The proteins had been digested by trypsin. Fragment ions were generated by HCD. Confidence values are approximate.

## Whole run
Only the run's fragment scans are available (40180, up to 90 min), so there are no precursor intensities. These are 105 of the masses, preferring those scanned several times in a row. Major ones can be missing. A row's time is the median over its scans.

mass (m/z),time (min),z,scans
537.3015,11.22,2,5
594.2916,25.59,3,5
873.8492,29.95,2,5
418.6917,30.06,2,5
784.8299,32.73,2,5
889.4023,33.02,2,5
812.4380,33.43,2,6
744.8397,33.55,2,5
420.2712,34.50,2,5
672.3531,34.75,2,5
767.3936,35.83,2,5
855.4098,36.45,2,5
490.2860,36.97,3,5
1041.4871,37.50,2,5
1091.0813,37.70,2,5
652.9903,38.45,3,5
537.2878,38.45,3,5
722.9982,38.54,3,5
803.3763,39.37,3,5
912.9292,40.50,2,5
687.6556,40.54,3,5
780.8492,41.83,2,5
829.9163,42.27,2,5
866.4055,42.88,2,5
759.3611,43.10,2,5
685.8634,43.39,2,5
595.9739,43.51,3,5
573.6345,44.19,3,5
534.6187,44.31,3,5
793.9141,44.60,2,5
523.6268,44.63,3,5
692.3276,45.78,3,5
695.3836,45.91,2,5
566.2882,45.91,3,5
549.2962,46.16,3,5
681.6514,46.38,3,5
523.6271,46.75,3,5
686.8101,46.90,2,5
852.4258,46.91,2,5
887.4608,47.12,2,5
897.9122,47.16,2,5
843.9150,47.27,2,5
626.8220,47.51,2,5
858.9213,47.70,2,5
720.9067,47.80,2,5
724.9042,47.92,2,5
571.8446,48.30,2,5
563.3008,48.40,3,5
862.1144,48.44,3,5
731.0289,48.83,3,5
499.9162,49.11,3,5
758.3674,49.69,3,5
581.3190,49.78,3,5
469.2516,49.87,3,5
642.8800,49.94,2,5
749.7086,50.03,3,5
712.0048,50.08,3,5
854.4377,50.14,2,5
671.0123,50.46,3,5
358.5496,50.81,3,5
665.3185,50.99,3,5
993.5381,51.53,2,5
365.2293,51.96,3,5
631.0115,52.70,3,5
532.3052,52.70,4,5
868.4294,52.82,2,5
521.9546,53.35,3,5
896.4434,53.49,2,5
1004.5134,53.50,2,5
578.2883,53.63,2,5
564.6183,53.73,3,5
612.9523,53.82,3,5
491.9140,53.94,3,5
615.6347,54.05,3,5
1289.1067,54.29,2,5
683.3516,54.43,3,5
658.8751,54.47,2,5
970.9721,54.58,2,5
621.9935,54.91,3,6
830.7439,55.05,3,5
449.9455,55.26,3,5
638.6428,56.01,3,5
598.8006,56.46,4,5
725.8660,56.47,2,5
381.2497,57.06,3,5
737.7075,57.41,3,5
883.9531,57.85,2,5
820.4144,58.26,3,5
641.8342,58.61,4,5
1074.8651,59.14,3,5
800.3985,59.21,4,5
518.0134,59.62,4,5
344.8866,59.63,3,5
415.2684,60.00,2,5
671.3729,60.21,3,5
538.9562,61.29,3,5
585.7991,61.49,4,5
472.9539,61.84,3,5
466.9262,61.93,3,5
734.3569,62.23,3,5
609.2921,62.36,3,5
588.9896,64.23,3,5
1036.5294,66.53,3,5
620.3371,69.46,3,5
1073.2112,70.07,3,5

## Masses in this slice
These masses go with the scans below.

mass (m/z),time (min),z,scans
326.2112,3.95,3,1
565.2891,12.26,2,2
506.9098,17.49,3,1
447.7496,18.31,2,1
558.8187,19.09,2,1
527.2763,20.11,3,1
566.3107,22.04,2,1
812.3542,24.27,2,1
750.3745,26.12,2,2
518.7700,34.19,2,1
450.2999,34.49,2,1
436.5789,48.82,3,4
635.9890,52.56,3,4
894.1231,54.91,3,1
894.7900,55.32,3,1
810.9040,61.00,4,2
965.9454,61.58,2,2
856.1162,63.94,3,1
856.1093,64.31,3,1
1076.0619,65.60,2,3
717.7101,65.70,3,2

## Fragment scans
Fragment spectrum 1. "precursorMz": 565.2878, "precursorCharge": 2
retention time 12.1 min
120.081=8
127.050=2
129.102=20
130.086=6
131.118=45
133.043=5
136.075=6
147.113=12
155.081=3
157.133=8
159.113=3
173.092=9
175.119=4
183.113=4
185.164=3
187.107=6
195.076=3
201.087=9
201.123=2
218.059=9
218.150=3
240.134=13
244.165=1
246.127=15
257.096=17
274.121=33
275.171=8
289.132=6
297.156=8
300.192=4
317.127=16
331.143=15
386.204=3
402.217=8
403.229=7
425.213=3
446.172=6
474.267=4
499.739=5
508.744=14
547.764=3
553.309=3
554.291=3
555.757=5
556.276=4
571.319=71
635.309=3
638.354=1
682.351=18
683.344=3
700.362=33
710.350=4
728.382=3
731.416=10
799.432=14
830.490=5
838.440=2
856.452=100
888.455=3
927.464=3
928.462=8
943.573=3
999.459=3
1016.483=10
Ranking:
  LC(+57.02)GVEPAQGAK 99%
Interpreted peaks: y1 +K at 147.11, y2 +A at 218.15, y3 +G at 275.17, y4 +Q at 403.23, y5 +A at 474.27, y6 +P at 571.32, y7 +E at 700.36, y8 +V at 799.43, y9 +G at 856.45, y10 +C(+57.02) at 1016.48, y10++ at 508.74, b2 +LC(+57.02) at 274.12, b3 +G at 331.14, y1-H2O at 129.10, y1-NH3 at 130.09, y2-NH3 at 201.12, y4-NH3 at 386.20, y6-NH3 at 554.29, y7-H2O at 682.35, y9-H2O at 838.44, y10-NH3 at 999.46, y10-H2O++ at 499.74, a2 at 246.13, p-H2O++ at 556.28, C(+57.02)G internal at 218.06, PAQ internal at 297.16, C(+57.02)GV internal at 317.13, PAQGA internal at 425.21, C(+57.02)GVE internal at 446.17, C(cam) immonium at 133.04

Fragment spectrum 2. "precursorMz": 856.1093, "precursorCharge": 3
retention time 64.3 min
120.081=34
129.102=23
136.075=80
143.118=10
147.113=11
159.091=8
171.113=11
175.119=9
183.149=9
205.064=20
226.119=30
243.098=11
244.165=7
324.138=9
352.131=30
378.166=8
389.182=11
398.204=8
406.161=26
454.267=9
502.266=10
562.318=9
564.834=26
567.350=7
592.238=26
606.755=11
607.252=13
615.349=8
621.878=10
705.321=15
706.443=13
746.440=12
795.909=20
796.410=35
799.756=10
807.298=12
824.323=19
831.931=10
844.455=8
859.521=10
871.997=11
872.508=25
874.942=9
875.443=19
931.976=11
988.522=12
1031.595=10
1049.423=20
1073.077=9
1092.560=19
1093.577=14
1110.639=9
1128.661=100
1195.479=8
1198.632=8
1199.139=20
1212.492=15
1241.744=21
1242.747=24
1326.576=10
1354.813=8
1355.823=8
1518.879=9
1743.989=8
Ranking:
  M(+15.99)GFAGNTEPQYILPTAIAIKESAK 99%
Interpreted peaks: y1 +K at 147.11, y5 at 562.32, y7 +AI at 746.44, y8 +I at 859.52, y10 +TA at 1031.60, y11 +P at 1128.66, y11++ at 564.83, y12 +L at 1241.74, y13 +I at 1354.81, y16++ +PQY at 872.00, b2 +M(+15.99)G at 205.06, b3 +F at 352.13, b8 at 824.32, b10 +PQ at 1049.42, b11 +Y at 1212.49, y1-H2O at 129.10, y11-H2O at 1110.64, b8-NH3 at 807.30, b11-NH3 at 1195.48, a3 at 324.14, PQ internal at 226.12, PQY internal at 389.18, PTAIA internal at 454.27, PQYI internal at 502.27, PTAIAI internal at 567.35, PQYIL internal at 615.35, F immonium at 120.08, Y immonium at 136.08, y12 isotope at 1242.75, y13 isotope at 1355.82

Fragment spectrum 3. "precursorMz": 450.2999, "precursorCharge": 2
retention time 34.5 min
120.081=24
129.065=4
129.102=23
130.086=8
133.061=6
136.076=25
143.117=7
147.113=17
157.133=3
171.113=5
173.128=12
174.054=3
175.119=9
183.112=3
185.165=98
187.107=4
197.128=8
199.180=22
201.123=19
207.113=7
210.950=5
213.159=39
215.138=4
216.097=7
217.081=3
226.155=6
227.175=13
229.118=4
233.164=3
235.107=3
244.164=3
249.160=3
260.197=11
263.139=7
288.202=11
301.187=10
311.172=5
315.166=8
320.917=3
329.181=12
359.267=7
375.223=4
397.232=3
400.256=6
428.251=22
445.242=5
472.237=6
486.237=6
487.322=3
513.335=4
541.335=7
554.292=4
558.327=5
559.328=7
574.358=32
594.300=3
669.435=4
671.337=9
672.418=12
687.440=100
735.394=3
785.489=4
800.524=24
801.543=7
Ranking:
  VLLSQVIK 50%
  VLLSQVLK 50%
The I/L forms fit the peaks equally well.
Interpreted peaks under the best match: y1 +K at 147.11, y2 +I at 260.20, y3 +V at 359.27, y4 +Q at 487.32, y4++ at 244.16, y5 +S at 574.36, y6 +L at 687.44, y7 +L at 800.52, b2 +VL at 213.16, b5 +LSQ at 541.34, y1-H2O at 129.10, y1-NH3 at 130.09, y6-H2O at 669.44, a2 at 185.17, LS-CO internal at 173.13, LS-H2O internal at 183.11, LL-CO internal at 199.18, LS internal at 201.12, SQ internal at 216.10, LL internal at 227.18, LSQ-H2O internal at 311.17, SQV internal at 315.17, LSQ internal at 329.18, LSQV internal at 428.25

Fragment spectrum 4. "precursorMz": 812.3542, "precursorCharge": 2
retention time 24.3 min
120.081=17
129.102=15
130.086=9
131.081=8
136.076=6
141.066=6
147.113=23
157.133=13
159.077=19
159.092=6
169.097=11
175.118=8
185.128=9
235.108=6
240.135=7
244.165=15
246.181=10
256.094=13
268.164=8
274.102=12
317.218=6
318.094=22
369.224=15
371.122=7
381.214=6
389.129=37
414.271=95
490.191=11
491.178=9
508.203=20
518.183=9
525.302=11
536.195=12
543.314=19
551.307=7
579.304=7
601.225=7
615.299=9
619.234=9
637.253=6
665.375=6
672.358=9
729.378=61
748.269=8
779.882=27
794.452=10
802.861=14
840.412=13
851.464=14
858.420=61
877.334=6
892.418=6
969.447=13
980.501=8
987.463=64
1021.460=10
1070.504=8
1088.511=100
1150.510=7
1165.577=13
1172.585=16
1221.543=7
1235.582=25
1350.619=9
Ranking:
  ASDDFTEEGEEPAVK 99%
Interpreted peaks: y1 +K at 147.11, y2 +V at 246.18, y3 +A at 317.22, y4 +P at 414.27, y5 +E at 543.31, y6 +E at 672.36, y7 +G at 729.38, y8 +E at 858.42, y9 +E at 987.46, y10 +T at 1088.51, y11 +F at 1235.58, y12 +D at 1350.62, b2 +AS at 159.08, b3 +D at 274.10, b4 +D at 389.13, b5 +F at 536.20, b6 +T at 637.25, y1-H2O at 129.10, y1-NH3 at 130.09, y5-H2O at 525.30, y8-H2O at 840.41, y9-H2O at 969.45, y10-H2O at 1070.50, b2-H2O at 141.07, b3-H2O at 256.09, b4-H2O at 371.12, b5-H2O at 518.18, b6-H2O at 619.23, b7-H2O at 748.27, a2 at 131.08, a5 at 508.20, PA internal at 169.10, PAV internal at 268.16, SDD internal at 318.09, F immonium at 120.08

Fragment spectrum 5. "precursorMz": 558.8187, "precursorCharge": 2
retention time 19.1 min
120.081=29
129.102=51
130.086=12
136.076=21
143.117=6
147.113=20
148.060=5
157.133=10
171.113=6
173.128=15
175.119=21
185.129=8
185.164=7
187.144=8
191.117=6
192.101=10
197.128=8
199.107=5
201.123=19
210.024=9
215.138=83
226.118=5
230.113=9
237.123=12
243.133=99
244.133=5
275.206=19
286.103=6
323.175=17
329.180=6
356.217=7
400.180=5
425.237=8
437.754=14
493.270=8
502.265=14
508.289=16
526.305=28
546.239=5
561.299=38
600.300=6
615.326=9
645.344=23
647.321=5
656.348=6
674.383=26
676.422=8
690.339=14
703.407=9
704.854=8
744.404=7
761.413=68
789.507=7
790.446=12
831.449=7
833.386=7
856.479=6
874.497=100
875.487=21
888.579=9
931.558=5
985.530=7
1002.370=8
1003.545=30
Ranking:
  IELSLGNDKK 99%
Interpreted peaks: y1 +K at 147.11, y2 +K at 275.21, y5 +GND at 561.30, y6 +L at 674.38, y7 +S at 761.41, y8 +L at 874.50, y8++ at 437.75, y9 +E at 1003.55, b2 +IE at 243.13, b3 +L at 356.22, y1-H2O at 129.10, y1-NH3 at 130.09, y6-NH3++ at 329.18, y8-H2O at 856.48, y9-H2O at 985.53, y9-H2O++ at 493.27, b4-H2O at 425.24, a2 at 215.14, LG-CO internal at 143.12, LG internal at 171.11, LS-CO internal at 173.13, LS internal at 201.12, LGND internal at 400.18

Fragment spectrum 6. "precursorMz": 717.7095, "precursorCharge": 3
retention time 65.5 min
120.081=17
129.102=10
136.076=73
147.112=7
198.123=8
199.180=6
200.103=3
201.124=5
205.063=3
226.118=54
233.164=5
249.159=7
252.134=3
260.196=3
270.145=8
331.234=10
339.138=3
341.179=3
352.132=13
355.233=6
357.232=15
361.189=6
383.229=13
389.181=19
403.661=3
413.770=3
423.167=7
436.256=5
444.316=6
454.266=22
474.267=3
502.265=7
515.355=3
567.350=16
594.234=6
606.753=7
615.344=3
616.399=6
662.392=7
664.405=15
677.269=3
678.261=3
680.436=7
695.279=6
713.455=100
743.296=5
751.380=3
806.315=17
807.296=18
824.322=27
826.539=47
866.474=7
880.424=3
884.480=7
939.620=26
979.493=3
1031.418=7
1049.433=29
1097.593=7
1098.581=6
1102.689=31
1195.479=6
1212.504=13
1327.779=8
Against scan 2, the neutral mass is about 415.20 Da lighter. Shared peaks include scan 2's b2, b3, b8, b10, b11 and y1. Shifted by that mass, divided by the ion's charge: scan 2's y7 to 331.23 (y3 here), y8 to 444.32 (y4 here), y10 to 616.40 (y6 here), y11 to 713.46 (y7 here), y11++ to 357.23 (y7++ here).
Ranking:
  M(+15.99)GFAGNTEPQYILPTAIAIK 99%
Interpreted peaks: y1 +K at 147.11, y2 +I at 260.20, y3 +A at 331.23, y4 +I at 444.32, y5 +A at 515.36, y6 +T at 616.40, y7 +P at 713.46, y7++ at 357.23, y8 +L at 826.54, y8++ at 413.77, y9 +I at 939.62, y10 +Y at 1102.69, y12 +PQ at 1327.78, y12++ at 664.41, b2 +M(+15.99)G at 205.06, b3 +F at 352.13, b4 +A at 423.17, b6 +GN at 594.23, b7 +T at 695.28, b8 +E at 824.32, b10 +PQ at 1049.43, b11 +Y at 1212.50, y1-H2O at 129.10, b7-H2O at 677.27, b7-NH3 at 678.26, b8-H2O at 806.32, b8-NH3 at 807.30, b10-H2O at 1031.42, b11-NH3 at 1195.48, PQ-CO internal at 198.12, PQ internal at 226.12, PTA-H2O internal at 252.13, PTA internal at 270.15, LPTA internal at 383.23, PQY internal at 389.18, PTAIA internal at 454.27, PQYI internal at 502.27, PTAIAI internal at 567.35, PQYIL internal at 615.34, F immonium at 120.08, Y immonium at 136.08

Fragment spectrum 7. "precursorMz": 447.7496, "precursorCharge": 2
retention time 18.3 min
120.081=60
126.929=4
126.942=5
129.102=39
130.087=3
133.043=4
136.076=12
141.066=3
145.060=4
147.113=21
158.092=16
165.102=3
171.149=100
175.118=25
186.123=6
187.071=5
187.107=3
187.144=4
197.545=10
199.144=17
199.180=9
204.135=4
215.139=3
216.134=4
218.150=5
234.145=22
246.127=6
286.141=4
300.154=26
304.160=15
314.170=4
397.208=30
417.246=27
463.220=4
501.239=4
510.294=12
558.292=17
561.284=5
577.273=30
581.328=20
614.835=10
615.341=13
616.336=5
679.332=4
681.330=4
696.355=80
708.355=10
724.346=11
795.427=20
Ranking:
  VVDALYSK 99%
Interpreted peaks: y1 +K at 147.11, y2 +S at 234.15, y3 +Y at 397.21, y4 +L at 510.29, y5 +A at 581.33, y6 +D at 696.36, y7 +V at 795.43, b2 +VV at 199.14, b3 +D at 314.17, y1-H2O at 129.10, y1-NH3 at 130.09, y2-H2O at 216.13, y6-NH3 at 679.33, a2 at 171.15, DA internal at 187.07, VDA internal at 286.14, DAL internal at 300.15, DALY internal at 463.22, Y immonium at 136.08

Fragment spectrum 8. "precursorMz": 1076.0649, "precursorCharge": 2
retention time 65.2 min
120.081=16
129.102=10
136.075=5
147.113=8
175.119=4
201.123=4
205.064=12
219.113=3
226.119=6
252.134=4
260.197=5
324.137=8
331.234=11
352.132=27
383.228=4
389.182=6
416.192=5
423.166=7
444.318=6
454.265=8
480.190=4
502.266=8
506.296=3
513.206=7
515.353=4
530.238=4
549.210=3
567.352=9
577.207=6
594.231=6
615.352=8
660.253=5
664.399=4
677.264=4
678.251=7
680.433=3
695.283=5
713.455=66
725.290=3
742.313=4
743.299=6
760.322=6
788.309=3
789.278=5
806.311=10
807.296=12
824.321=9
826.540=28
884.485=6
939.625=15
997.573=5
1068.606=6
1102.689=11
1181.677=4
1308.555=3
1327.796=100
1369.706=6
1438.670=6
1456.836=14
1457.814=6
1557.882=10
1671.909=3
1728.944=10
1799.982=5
Same neutral mass as scan 6, in a different charge state and at about the same time. The peaks in common include that scan's y4, y5, y7, y8, y9, y10, y12 and y12++.
Ranking:
  M(+15.99)GFAGNTEPQYILPTAIAIK 99%
Interpreted peaks: y1 +K at 147.11, y2 +I at 260.20, y3 +A at 331.23, y4 +I at 444.32, y5 +A at 515.35, y7 +PT at 713.46, y8 +L at 826.54, y9 +I at 939.63, y10 +Y at 1102.69, y12 +PQ at 1327.80, y12++ at 664.40, y13 +E at 1456.84, y14 +T at 1557.88, y15 +N at 1671.91, y16 +G at 1728.94, y17 +A at 1799.98, b2 +M(+15.99)G at 205.06, b3 +F at 352.13, b4 +A at 423.17, b5 +G at 480.19, b6 +N at 594.23, b7 +T at 695.28, b8 +E at 824.32, b13 at 1438.67, y1-H2O at 129.10, b5-CH4SO at 416.19, b6-CH4SO at 530.24, b6-NH3 at 577.21, b7-H2O at 677.26, b7-NH3 at 678.25, b8-CH4SO at 760.32, b8-H2O at 806.31, b8-NH3 at 807.30, b12-NH3 at 1308.56, a3 at 324.14, FA internal at 219.11, PQ internal at 226.12, LPTA internal at 383.23, PQY internal at 389.18, PTAIA internal at 454.27, PQYI internal at 502.27, PTAIAI internal at 567.35, PQYIL internal at 615.35, F immonium at 120.08, Y immonium at 136.08

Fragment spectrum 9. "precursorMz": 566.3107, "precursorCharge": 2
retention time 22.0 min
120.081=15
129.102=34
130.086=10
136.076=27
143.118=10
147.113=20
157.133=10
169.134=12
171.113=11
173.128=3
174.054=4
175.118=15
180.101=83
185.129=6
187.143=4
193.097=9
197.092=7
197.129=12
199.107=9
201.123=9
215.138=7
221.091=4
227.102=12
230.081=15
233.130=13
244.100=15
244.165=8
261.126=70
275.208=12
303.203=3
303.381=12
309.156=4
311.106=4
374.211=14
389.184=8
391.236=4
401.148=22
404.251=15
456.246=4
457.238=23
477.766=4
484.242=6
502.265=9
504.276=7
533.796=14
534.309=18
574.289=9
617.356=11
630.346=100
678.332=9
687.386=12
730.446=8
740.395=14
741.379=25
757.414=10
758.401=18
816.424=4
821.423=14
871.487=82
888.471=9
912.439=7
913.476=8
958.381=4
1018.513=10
Ranking:
  IM(+15.99)IQPETGVK 99%
Interpreted peaks: y1 +K at 147.11, y3 +GV at 303.20, y4 +T at 404.25, y6 +PE at 630.35, y7 +Q at 758.40, y8 +I at 871.49, y9 +M(+15.99) at 1018.51, b2 +IM(+15.99) at 261.13, b3 +I at 374.21, b4 +Q at 502.27, y1-H2O at 129.10, y1-NH3 at 130.09, y7-H2O at 740.40, y7-NH3 at 741.38, b2-CH4SO at 197.13, a2 at 233.13, p-CH4SO++ at 534.31, PE-CO internal at 199.11, PE internal at 227.10, M(+15.99)IQ internal at 389.18, PETGV internal at 484.24

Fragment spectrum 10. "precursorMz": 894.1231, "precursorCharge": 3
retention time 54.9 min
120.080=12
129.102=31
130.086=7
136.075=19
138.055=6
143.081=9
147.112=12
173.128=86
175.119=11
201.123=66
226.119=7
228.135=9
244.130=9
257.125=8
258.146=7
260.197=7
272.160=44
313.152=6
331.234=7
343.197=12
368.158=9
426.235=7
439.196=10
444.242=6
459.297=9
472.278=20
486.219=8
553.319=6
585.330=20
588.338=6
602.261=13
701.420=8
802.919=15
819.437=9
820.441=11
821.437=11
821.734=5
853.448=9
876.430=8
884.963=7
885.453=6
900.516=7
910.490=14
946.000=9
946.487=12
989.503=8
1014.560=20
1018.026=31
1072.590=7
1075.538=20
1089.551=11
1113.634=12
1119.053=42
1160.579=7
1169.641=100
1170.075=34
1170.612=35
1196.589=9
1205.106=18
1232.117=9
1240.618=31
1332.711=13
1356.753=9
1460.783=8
Ranking:
  SIAATSDGSANSYVDKVNAQLEGAALK 99%
Interpreted peaks: y1 +K at 147.11, y2 +L at 260.20, y3 +A at 331.23, y5 +GA at 459.30, y6 +E at 588.34, y7 +L at 701.42, y9 +AQ at 900.52, y10 +N at 1014.56, y11 +V at 1113.63, y13 +DK at 1356.75, y16++ +SYV at 853.45, y17++ +N at 910.49, y18++ +A at 946.00, y19++ +S at 989.50, y20++ +G at 1018.03, y21++ +D at 1075.54, y22++ +S at 1119.05, y24++ +AT at 1205.11, y25++ +A at 1240.62, b2 +SI at 201.12, b3 +A at 272.16, b4 +A at 343.20, b5 +T at 444.24, y1-H2O at 129.10, y1-NH3 at 130.09, y23-H2O++ at 1160.58, y24-NH3++ at 1196.59, y25-NH3++ at 1232.12, b5-H2O at 426.24, a2 at 173.13, AA internal at 143.08, DK internal at 244.13, Y immonium at 136.08

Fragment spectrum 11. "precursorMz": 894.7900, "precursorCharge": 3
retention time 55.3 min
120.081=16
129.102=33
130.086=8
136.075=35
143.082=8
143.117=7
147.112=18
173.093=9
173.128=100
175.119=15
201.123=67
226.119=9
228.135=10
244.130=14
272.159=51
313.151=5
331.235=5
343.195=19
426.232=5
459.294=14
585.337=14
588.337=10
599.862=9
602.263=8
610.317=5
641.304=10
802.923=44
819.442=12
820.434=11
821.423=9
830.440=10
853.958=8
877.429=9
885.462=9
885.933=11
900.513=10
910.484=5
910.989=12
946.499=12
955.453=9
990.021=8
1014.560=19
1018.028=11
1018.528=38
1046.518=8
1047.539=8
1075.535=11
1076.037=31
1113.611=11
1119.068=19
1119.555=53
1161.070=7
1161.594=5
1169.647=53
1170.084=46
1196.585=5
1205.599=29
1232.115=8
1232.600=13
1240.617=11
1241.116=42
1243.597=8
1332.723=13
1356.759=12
Ranking:
  SIAATSDGSAN(+0.98)SYVDKVNAQLEGAALK at M+1 80%
  SIAATSDGSANSYVDKVNAQLEGAALK at M+2 5%
Either deamidation, or the instrument picked a heavier isotope.
Interpreted peaks under the best match: y1 +K at 147.11, y3 +AL at 331.24, y5 +GA at 459.29, y6 +E at 588.34, y9 +AQL at 900.51, y10 +N at 1014.56, y11 +V at 1113.61, y13 +DK at 1356.76, y17++ at 910.99, y18++ +A at 946.50, y19++ +S at 990.02, y20++ +G at 1018.53, y21++ +D at 1076.04, y22++ +S at 1119.56, y23++ +T at 1170.08, y24++ +A at 1205.60, y25++ +A at 1241.12, b2 +SI at 201.12, b3 +A at 272.16, b4 +A at 343.20, y1-H2O at 129.10, y1-NH3 at 130.09, y23-H2O++ at 1161.07, y24-H2O++ at 1196.59, y25-H2O++ at 1232.12, y25-NH3++ at 1232.60, b5-H2O at 426.23, a2 at 173.13, AA internal at 143.08, AT internal at 173.09, DK internal at 244.13, Y immonium at 136.08

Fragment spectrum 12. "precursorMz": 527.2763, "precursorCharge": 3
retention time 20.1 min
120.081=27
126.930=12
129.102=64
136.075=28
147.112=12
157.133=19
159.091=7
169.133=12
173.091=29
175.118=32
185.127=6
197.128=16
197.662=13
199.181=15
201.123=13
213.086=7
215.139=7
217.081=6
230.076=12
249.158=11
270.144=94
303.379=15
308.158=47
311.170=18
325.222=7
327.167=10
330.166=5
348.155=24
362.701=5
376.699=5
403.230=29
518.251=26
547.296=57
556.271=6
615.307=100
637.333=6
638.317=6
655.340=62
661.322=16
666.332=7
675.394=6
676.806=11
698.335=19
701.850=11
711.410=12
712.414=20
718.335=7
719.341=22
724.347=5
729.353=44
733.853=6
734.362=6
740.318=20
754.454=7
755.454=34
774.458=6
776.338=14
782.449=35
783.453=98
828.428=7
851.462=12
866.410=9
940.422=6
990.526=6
Ranking:
  DNTKPVPVNPDVER 99%
Interpreted peaks: y1 +R at 175.12, y3 +VE at 403.23, y4 +D at 518.25, y5 +P at 615.31, y5++ at 308.16, y6 +N at 729.35, y7 +V at 828.43, b2 +DN at 230.08, b5 +TKP at 556.27, b6 +V at 655.34, b7++ +P at 376.70, b8 +V at 851.46, b6-H2O at 637.33, b6-NH3 at 638.32, PVN internal at 311.17, KPV internal at 325.22

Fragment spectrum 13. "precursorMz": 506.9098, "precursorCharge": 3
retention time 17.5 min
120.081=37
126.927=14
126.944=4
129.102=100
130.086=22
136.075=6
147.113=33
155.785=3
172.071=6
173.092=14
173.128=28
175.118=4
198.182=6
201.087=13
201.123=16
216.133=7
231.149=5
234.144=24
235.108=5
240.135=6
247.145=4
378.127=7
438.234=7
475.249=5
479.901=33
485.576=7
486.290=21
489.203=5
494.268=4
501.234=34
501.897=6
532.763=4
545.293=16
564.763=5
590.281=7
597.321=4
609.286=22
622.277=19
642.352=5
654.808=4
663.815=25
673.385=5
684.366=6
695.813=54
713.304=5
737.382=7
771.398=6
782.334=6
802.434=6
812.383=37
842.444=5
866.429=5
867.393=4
Ranking:
  KFDDFEKDM(+15.99)ISK 99%
Interpreted peaks: y1 +K at 147.11, y2 +S at 234.14, y4 +M(+15.99)I at 494.27, y5 +D at 609.29, y6 +K at 737.38, y7 +E at 866.43, y9++ +DF at 564.76, y10++ +D at 622.28, y11++ +F at 695.81, b6 at 782.33, y1-H2O at 129.10, y1-NH3 at 130.09, y2-H2O at 216.13, y5-CH4SO at 545.29, y6-CH4SO at 673.39, y7-CH4SO at 802.43, y9-CH4SO++ at 532.76, y10-CH4SO++ at 590.28, y11-CH4SO++ at 663.82, b4-NH3 at 489.20, p-CH4SO+++ at 485.58, p-NH3+++ at 501.23, FDD internal at 378.13, F immonium at 120.08

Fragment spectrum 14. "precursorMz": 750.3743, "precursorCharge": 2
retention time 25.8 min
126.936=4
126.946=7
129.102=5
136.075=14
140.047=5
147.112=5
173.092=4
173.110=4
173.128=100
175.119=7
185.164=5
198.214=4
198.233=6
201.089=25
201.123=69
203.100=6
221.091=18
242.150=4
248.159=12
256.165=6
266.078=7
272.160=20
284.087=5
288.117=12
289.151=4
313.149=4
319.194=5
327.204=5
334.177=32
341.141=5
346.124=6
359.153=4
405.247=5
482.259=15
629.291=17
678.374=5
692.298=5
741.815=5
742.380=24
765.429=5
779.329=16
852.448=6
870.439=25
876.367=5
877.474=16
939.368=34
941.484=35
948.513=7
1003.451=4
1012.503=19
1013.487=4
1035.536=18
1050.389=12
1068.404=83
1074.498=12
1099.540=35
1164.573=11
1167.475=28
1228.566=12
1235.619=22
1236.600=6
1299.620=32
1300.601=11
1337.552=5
Ranking:
  TVAESAAQLM(+15.99)YATK 99%
Interpreted peaks: y1 +K at 147.11, y2 +T at 248.16, y3 +A at 319.19, y4 +Y at 482.26, y5 +M(+15.99) at 629.29, y6 +L at 742.38, y7 +Q at 870.44, y8 +A at 941.48, y9 +A at 1012.50, y10 +S at 1099.54, y11 +E at 1228.57, y12 +A at 1299.62, b2 +TV at 201.12, b3 +A at 272.16, y1-H2O at 129.10, y8-CH4SO at 877.47, y9-CH4SO at 948.51, y10-CH4SO at 1035.54, y12-CH4SO at 1235.62, a2 at 173.13, AT internal at 173.09, QL internal at 242.15, AES internal at 288.12, AESA internal at 359.15, Y immonium at 136.08

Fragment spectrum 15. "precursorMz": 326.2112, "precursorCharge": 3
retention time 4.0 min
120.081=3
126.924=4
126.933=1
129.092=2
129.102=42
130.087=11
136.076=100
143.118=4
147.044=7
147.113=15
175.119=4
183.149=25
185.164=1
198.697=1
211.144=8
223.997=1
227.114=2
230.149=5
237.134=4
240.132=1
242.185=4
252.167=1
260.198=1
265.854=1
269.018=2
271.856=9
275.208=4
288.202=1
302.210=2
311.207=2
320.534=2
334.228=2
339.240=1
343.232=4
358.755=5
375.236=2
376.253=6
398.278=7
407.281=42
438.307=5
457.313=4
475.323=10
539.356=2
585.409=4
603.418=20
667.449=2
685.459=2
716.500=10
Ranking:
  YPLKVTKK 99%
Interpreted peaks: y1 +K at 147.11, y2 +K at 275.21, y3 +T at 376.25, y4 +V at 475.32, y5 +K at 603.42, y5++ at 302.21, y6 +L at 716.50, y6++ at 358.76, y7++ +P at 407.28, y7+++ at 271.86, y1-H2O at 129.10, y1-NH3 at 130.09, y4-H2O at 457.31, y5-H2O at 585.41, y7-H2O++ at 398.28, p-NH3+++ at 320.53, PL-CO internal at 183.15, PL internal at 211.14, TK internal at 230.15, LK internal at 242.19, PLK internal at 339.24, PLKV internal at 438.31, PLKVT internal at 539.36, PLKVTK internal at 667.45, Y immonium at 136.08

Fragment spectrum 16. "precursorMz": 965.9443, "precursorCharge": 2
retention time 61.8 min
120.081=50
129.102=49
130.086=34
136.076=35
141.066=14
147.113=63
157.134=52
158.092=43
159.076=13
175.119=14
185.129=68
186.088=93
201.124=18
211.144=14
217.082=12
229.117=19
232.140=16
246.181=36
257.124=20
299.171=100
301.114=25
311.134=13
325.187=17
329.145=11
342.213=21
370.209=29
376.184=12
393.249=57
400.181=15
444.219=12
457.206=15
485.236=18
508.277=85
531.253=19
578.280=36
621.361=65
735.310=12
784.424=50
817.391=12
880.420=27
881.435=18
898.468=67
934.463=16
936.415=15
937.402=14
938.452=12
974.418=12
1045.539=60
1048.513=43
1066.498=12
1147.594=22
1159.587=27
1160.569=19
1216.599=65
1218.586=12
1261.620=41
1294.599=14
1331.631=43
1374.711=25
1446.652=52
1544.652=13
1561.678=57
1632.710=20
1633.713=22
Ranking:
  LANADDDGNFNYLDFVK 99%
Interpreted peaks: y1 +K at 147.11, y2 +V at 246.18, y3 +F at 393.25, y4 +D at 508.28, y5 +L at 621.36, y6 +Y at 784.42, y7 +N at 898.47, y8 +F at 1045.54, y9 +N at 1159.59, y10 +G at 1216.60, y11 +D at 1331.63, y12 +D at 1446.65, y13 +D at 1561.68, y14 +A at 1632.71, b2 +LA at 185.13, b3 +N at 299.17, b4 +A at 370.21, b5 +D at 485.24, y1-H2O at 129.10, y1-NH3 at 130.09, y7-NH3 at 881.44, y13-NH3 at 1544.65, a2 at 157.13, a4 at 342.21, AN-CO internal at 158.09, AN internal at 186.09, LD-CO internal at 201.12, LD internal at 229.12, ANA internal at 257.12, NAD internal at 301.11, LDF internal at 376.18, F immonium at 120.08, Y immonium at 136.08, y14 isotope at 1633.71

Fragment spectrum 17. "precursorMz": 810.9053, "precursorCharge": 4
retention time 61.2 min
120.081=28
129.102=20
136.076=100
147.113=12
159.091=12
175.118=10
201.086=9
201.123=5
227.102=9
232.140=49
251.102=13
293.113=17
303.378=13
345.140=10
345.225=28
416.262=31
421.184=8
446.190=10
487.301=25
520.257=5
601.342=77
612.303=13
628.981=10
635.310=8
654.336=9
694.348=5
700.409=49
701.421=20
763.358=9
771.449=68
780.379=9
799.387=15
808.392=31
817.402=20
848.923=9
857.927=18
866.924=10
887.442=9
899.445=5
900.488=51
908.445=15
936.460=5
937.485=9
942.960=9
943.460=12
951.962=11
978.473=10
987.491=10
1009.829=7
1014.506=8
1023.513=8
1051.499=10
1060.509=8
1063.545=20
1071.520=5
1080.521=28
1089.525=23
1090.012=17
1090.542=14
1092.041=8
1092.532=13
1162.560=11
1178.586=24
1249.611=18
Ranking:
  AAAEAHHKAIGSVDSKGVTSAADYEAVNAALGR at M+3 90%
Interpreted peaks: y1 +R at 175.12, y2 +G at 232.14, y3 +L at 345.23, y4 +A at 416.26, y5 +A at 487.30, y6 +N at 601.34, y7 +V at 700.41, y8 +A at 771.45, y9 +E at 900.49, y10 +Y at 1063.55, y11 +D at 1178.59, y12 +A at 1249.61, b9 at 887.44, b8-NH3 at 799.39, AE internal at 201.09, VT internal at 201.12, YE internal at 293.11, SAAD internal at 345.14, Y immonium at 136.08

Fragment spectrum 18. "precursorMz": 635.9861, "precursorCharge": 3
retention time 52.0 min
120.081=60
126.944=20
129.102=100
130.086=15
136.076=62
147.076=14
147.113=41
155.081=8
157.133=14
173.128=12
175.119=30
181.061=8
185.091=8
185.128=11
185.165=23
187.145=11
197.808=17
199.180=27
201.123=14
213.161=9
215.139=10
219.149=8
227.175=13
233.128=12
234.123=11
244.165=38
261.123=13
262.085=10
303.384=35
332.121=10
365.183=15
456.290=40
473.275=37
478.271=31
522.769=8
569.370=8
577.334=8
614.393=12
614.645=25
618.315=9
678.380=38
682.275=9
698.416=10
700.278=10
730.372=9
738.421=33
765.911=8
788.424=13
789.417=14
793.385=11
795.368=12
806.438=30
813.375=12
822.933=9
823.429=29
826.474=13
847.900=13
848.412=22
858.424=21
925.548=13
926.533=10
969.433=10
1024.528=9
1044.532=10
Ranking:
  NM(+15.99)NTNDFKVQELPLAR 95%
Interpreted peaks: y1 +R at 175.12, y4 +PLA at 456.29, y5 +L at 569.37, y6 +E at 698.42, y7 +Q at 826.47, y8 +V at 925.55, y13++ at 765.91, y14++ +N at 822.93, b2 +NM(+15.99) at 262.09, F immonium at 120.08

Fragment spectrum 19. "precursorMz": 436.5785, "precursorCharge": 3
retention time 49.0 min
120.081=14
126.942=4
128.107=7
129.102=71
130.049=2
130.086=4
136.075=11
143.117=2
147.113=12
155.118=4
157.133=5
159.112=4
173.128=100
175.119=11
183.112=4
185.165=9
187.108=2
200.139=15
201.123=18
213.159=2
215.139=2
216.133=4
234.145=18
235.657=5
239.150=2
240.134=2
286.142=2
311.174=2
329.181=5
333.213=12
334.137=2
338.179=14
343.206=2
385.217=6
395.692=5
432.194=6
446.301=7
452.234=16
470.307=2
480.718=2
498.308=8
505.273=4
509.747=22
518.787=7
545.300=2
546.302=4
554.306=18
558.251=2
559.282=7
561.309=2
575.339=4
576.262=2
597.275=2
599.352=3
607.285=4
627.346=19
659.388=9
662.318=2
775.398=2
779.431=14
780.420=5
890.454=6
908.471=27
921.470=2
Ranking:
  SIAKEGFEIVSK 99%
Interpreted peaks: y1 +K at 147.11, y2 +S at 234.15, y3 +V at 333.21, y4 +I at 446.30, y5 +E at 575.34, y7 +GF at 779.43, y8 +E at 908.47, y9++ +K at 518.79, y10++ +A at 554.31, b2 +SI at 201.12, y1-H2O at 129.10, y1-NH3 at 130.09, y2-H2O at 216.13, y4-NH3++ at 215.14, y8-H2O at 890.45, y10-H2O++ at 545.30, b2-H2O at 183.11, a2 at 173.13, VS-CO internal at 159.11, IV-CO internal at 185.17, VS internal at 187.11, AK internal at 200.14, IV internal at 213.16, AKE-H2O internal at 311.17, AKE internal at 329.18, EGF internal at 334.14, F immonium at 120.08

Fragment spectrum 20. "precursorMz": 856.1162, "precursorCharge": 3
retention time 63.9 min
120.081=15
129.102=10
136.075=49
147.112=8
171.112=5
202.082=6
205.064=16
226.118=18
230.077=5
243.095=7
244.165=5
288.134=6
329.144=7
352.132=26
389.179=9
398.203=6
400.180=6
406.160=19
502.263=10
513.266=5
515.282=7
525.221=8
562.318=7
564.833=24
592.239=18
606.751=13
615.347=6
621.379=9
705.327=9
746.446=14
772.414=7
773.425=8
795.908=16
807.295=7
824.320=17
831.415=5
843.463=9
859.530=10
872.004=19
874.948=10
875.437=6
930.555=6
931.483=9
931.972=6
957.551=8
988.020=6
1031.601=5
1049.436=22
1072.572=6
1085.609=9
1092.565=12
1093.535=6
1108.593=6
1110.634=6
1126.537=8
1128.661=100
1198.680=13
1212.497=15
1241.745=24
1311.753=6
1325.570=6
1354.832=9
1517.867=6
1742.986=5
The same precursor as scan 2 and at about the same time. The peaks in common include scan 2's y7, y8, y10, y11, y11++, y12, y13 and y16++.
Ranking:
  M(+15.99)GFAGNTEPQYILPTAIAIKESAK 99%
Interpreted peaks: y1 +K at 147.11, y5 at 562.32, y7 +AI at 746.45, y8 +I at 859.53, y9 +A at 930.56, y10 +T at 1031.60, y11 +P at 1128.66, y11++ at 564.83, y12 +L at 1241.75, y12++ at 621.38, y13 +I at 1354.83, y14 +Y at 1517.87, y16 +PQ at 1742.99, y16++ at 872.00, y20++ at 1072.57, b2 +M(+15.99)G at 205.06, b3 +F at 352.13, b8 at 824.32, b10 +PQ at 1049.44, b11 +Y at 1212.50, b12 +I at 1325.57, y1-H2O at 129.10, y11-H2O at 1110.63, b3-CH4SO at 288.13, b8-NH3 at 807.30, PQ internal at 226.12, PQY internal at 389.18, PQYI internal at 502.26, PQYIL internal at 615.35, F immonium at 120.08, Y immonium at 136.08

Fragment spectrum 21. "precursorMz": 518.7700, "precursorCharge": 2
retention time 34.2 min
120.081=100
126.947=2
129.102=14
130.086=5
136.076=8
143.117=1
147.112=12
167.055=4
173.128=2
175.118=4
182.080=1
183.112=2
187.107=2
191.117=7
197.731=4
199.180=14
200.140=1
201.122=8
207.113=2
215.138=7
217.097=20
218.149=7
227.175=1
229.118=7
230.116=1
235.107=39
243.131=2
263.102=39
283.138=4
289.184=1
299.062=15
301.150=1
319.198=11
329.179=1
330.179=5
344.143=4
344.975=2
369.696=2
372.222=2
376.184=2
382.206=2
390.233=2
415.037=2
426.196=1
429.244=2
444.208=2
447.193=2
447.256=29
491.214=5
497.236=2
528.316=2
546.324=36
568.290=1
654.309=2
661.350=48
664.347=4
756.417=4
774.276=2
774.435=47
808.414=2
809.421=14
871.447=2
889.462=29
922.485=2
Ranking:
  FDLDVGATAK 99%
Interpreted peaks: y1 +K at 147.11, y2 +A at 218.15, y3 +T at 319.20, y4 +A at 390.23, y5 +G at 447.26, y6 +V at 546.32, y7 +D at 661.35, y8 +L at 774.44, y9 +D at 889.46, b2 +FD at 263.10, b3 +L at 376.18, b4 +D at 491.21, y1-H2O at 129.10, y1-NH3 at 130.09, y2-H2O at 200.14, y2-NH3 at 201.12, y4-H2O at 372.22, y5-H2O at 429.24, y6-H2O at 528.32, y8-H2O at 756.42, y9-H2O at 871.45, a2 at 235.11, DL internal at 229.12, GAT internal at 230.12, GATA internal at 301.15, VGAT internal at 329.18, DLD internal at 344.14, F immonium at 120.08

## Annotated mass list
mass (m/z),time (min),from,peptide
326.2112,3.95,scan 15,YPLKVTKK
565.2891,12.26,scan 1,LC(+57.02)GVEPAQGAK
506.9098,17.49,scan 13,KFDDFEKDM(+15.99)ISK
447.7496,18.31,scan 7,VVDALYSK
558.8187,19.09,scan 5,IELSLGNDKK
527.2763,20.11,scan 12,DNTKPVPVNPDVER
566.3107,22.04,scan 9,IM(+15.99)IQPETGVK
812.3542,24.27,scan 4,ASDDFTEEGEEPAVK
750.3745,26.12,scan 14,TVAESAAQLM(+15.99)YATK
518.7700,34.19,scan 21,FDLDVGATAK
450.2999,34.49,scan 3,VLLSQVIK (I or L uncertain)
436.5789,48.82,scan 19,SIAKEGFEIVSK
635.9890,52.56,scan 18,NM(+15.99)NTNDFKVQELPLAR
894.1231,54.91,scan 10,SIAATSDGSANSYVDKVNAQLEGAALK
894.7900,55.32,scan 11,SIAATSDGSAN(+0.98)SYVDKVNAQLEGAALK at M+1 (uncertain)
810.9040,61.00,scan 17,AAAEAHHKAIGSVDSKGVTSAADYEAVNAALGR at M+3
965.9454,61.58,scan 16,LANADDDGNFNYLDFVK
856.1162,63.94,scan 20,M(+15.99)GFAGNTEPQYILPTAIAIKESAK
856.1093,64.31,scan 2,M(+15.99)GFAGNTEPQYILPTAIAIKESAK
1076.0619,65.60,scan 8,M(+15.99)GFAGNTEPQYILPTAIAIK
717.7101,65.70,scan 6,M(+15.99)GFAGNTEPQYILPTAIAIK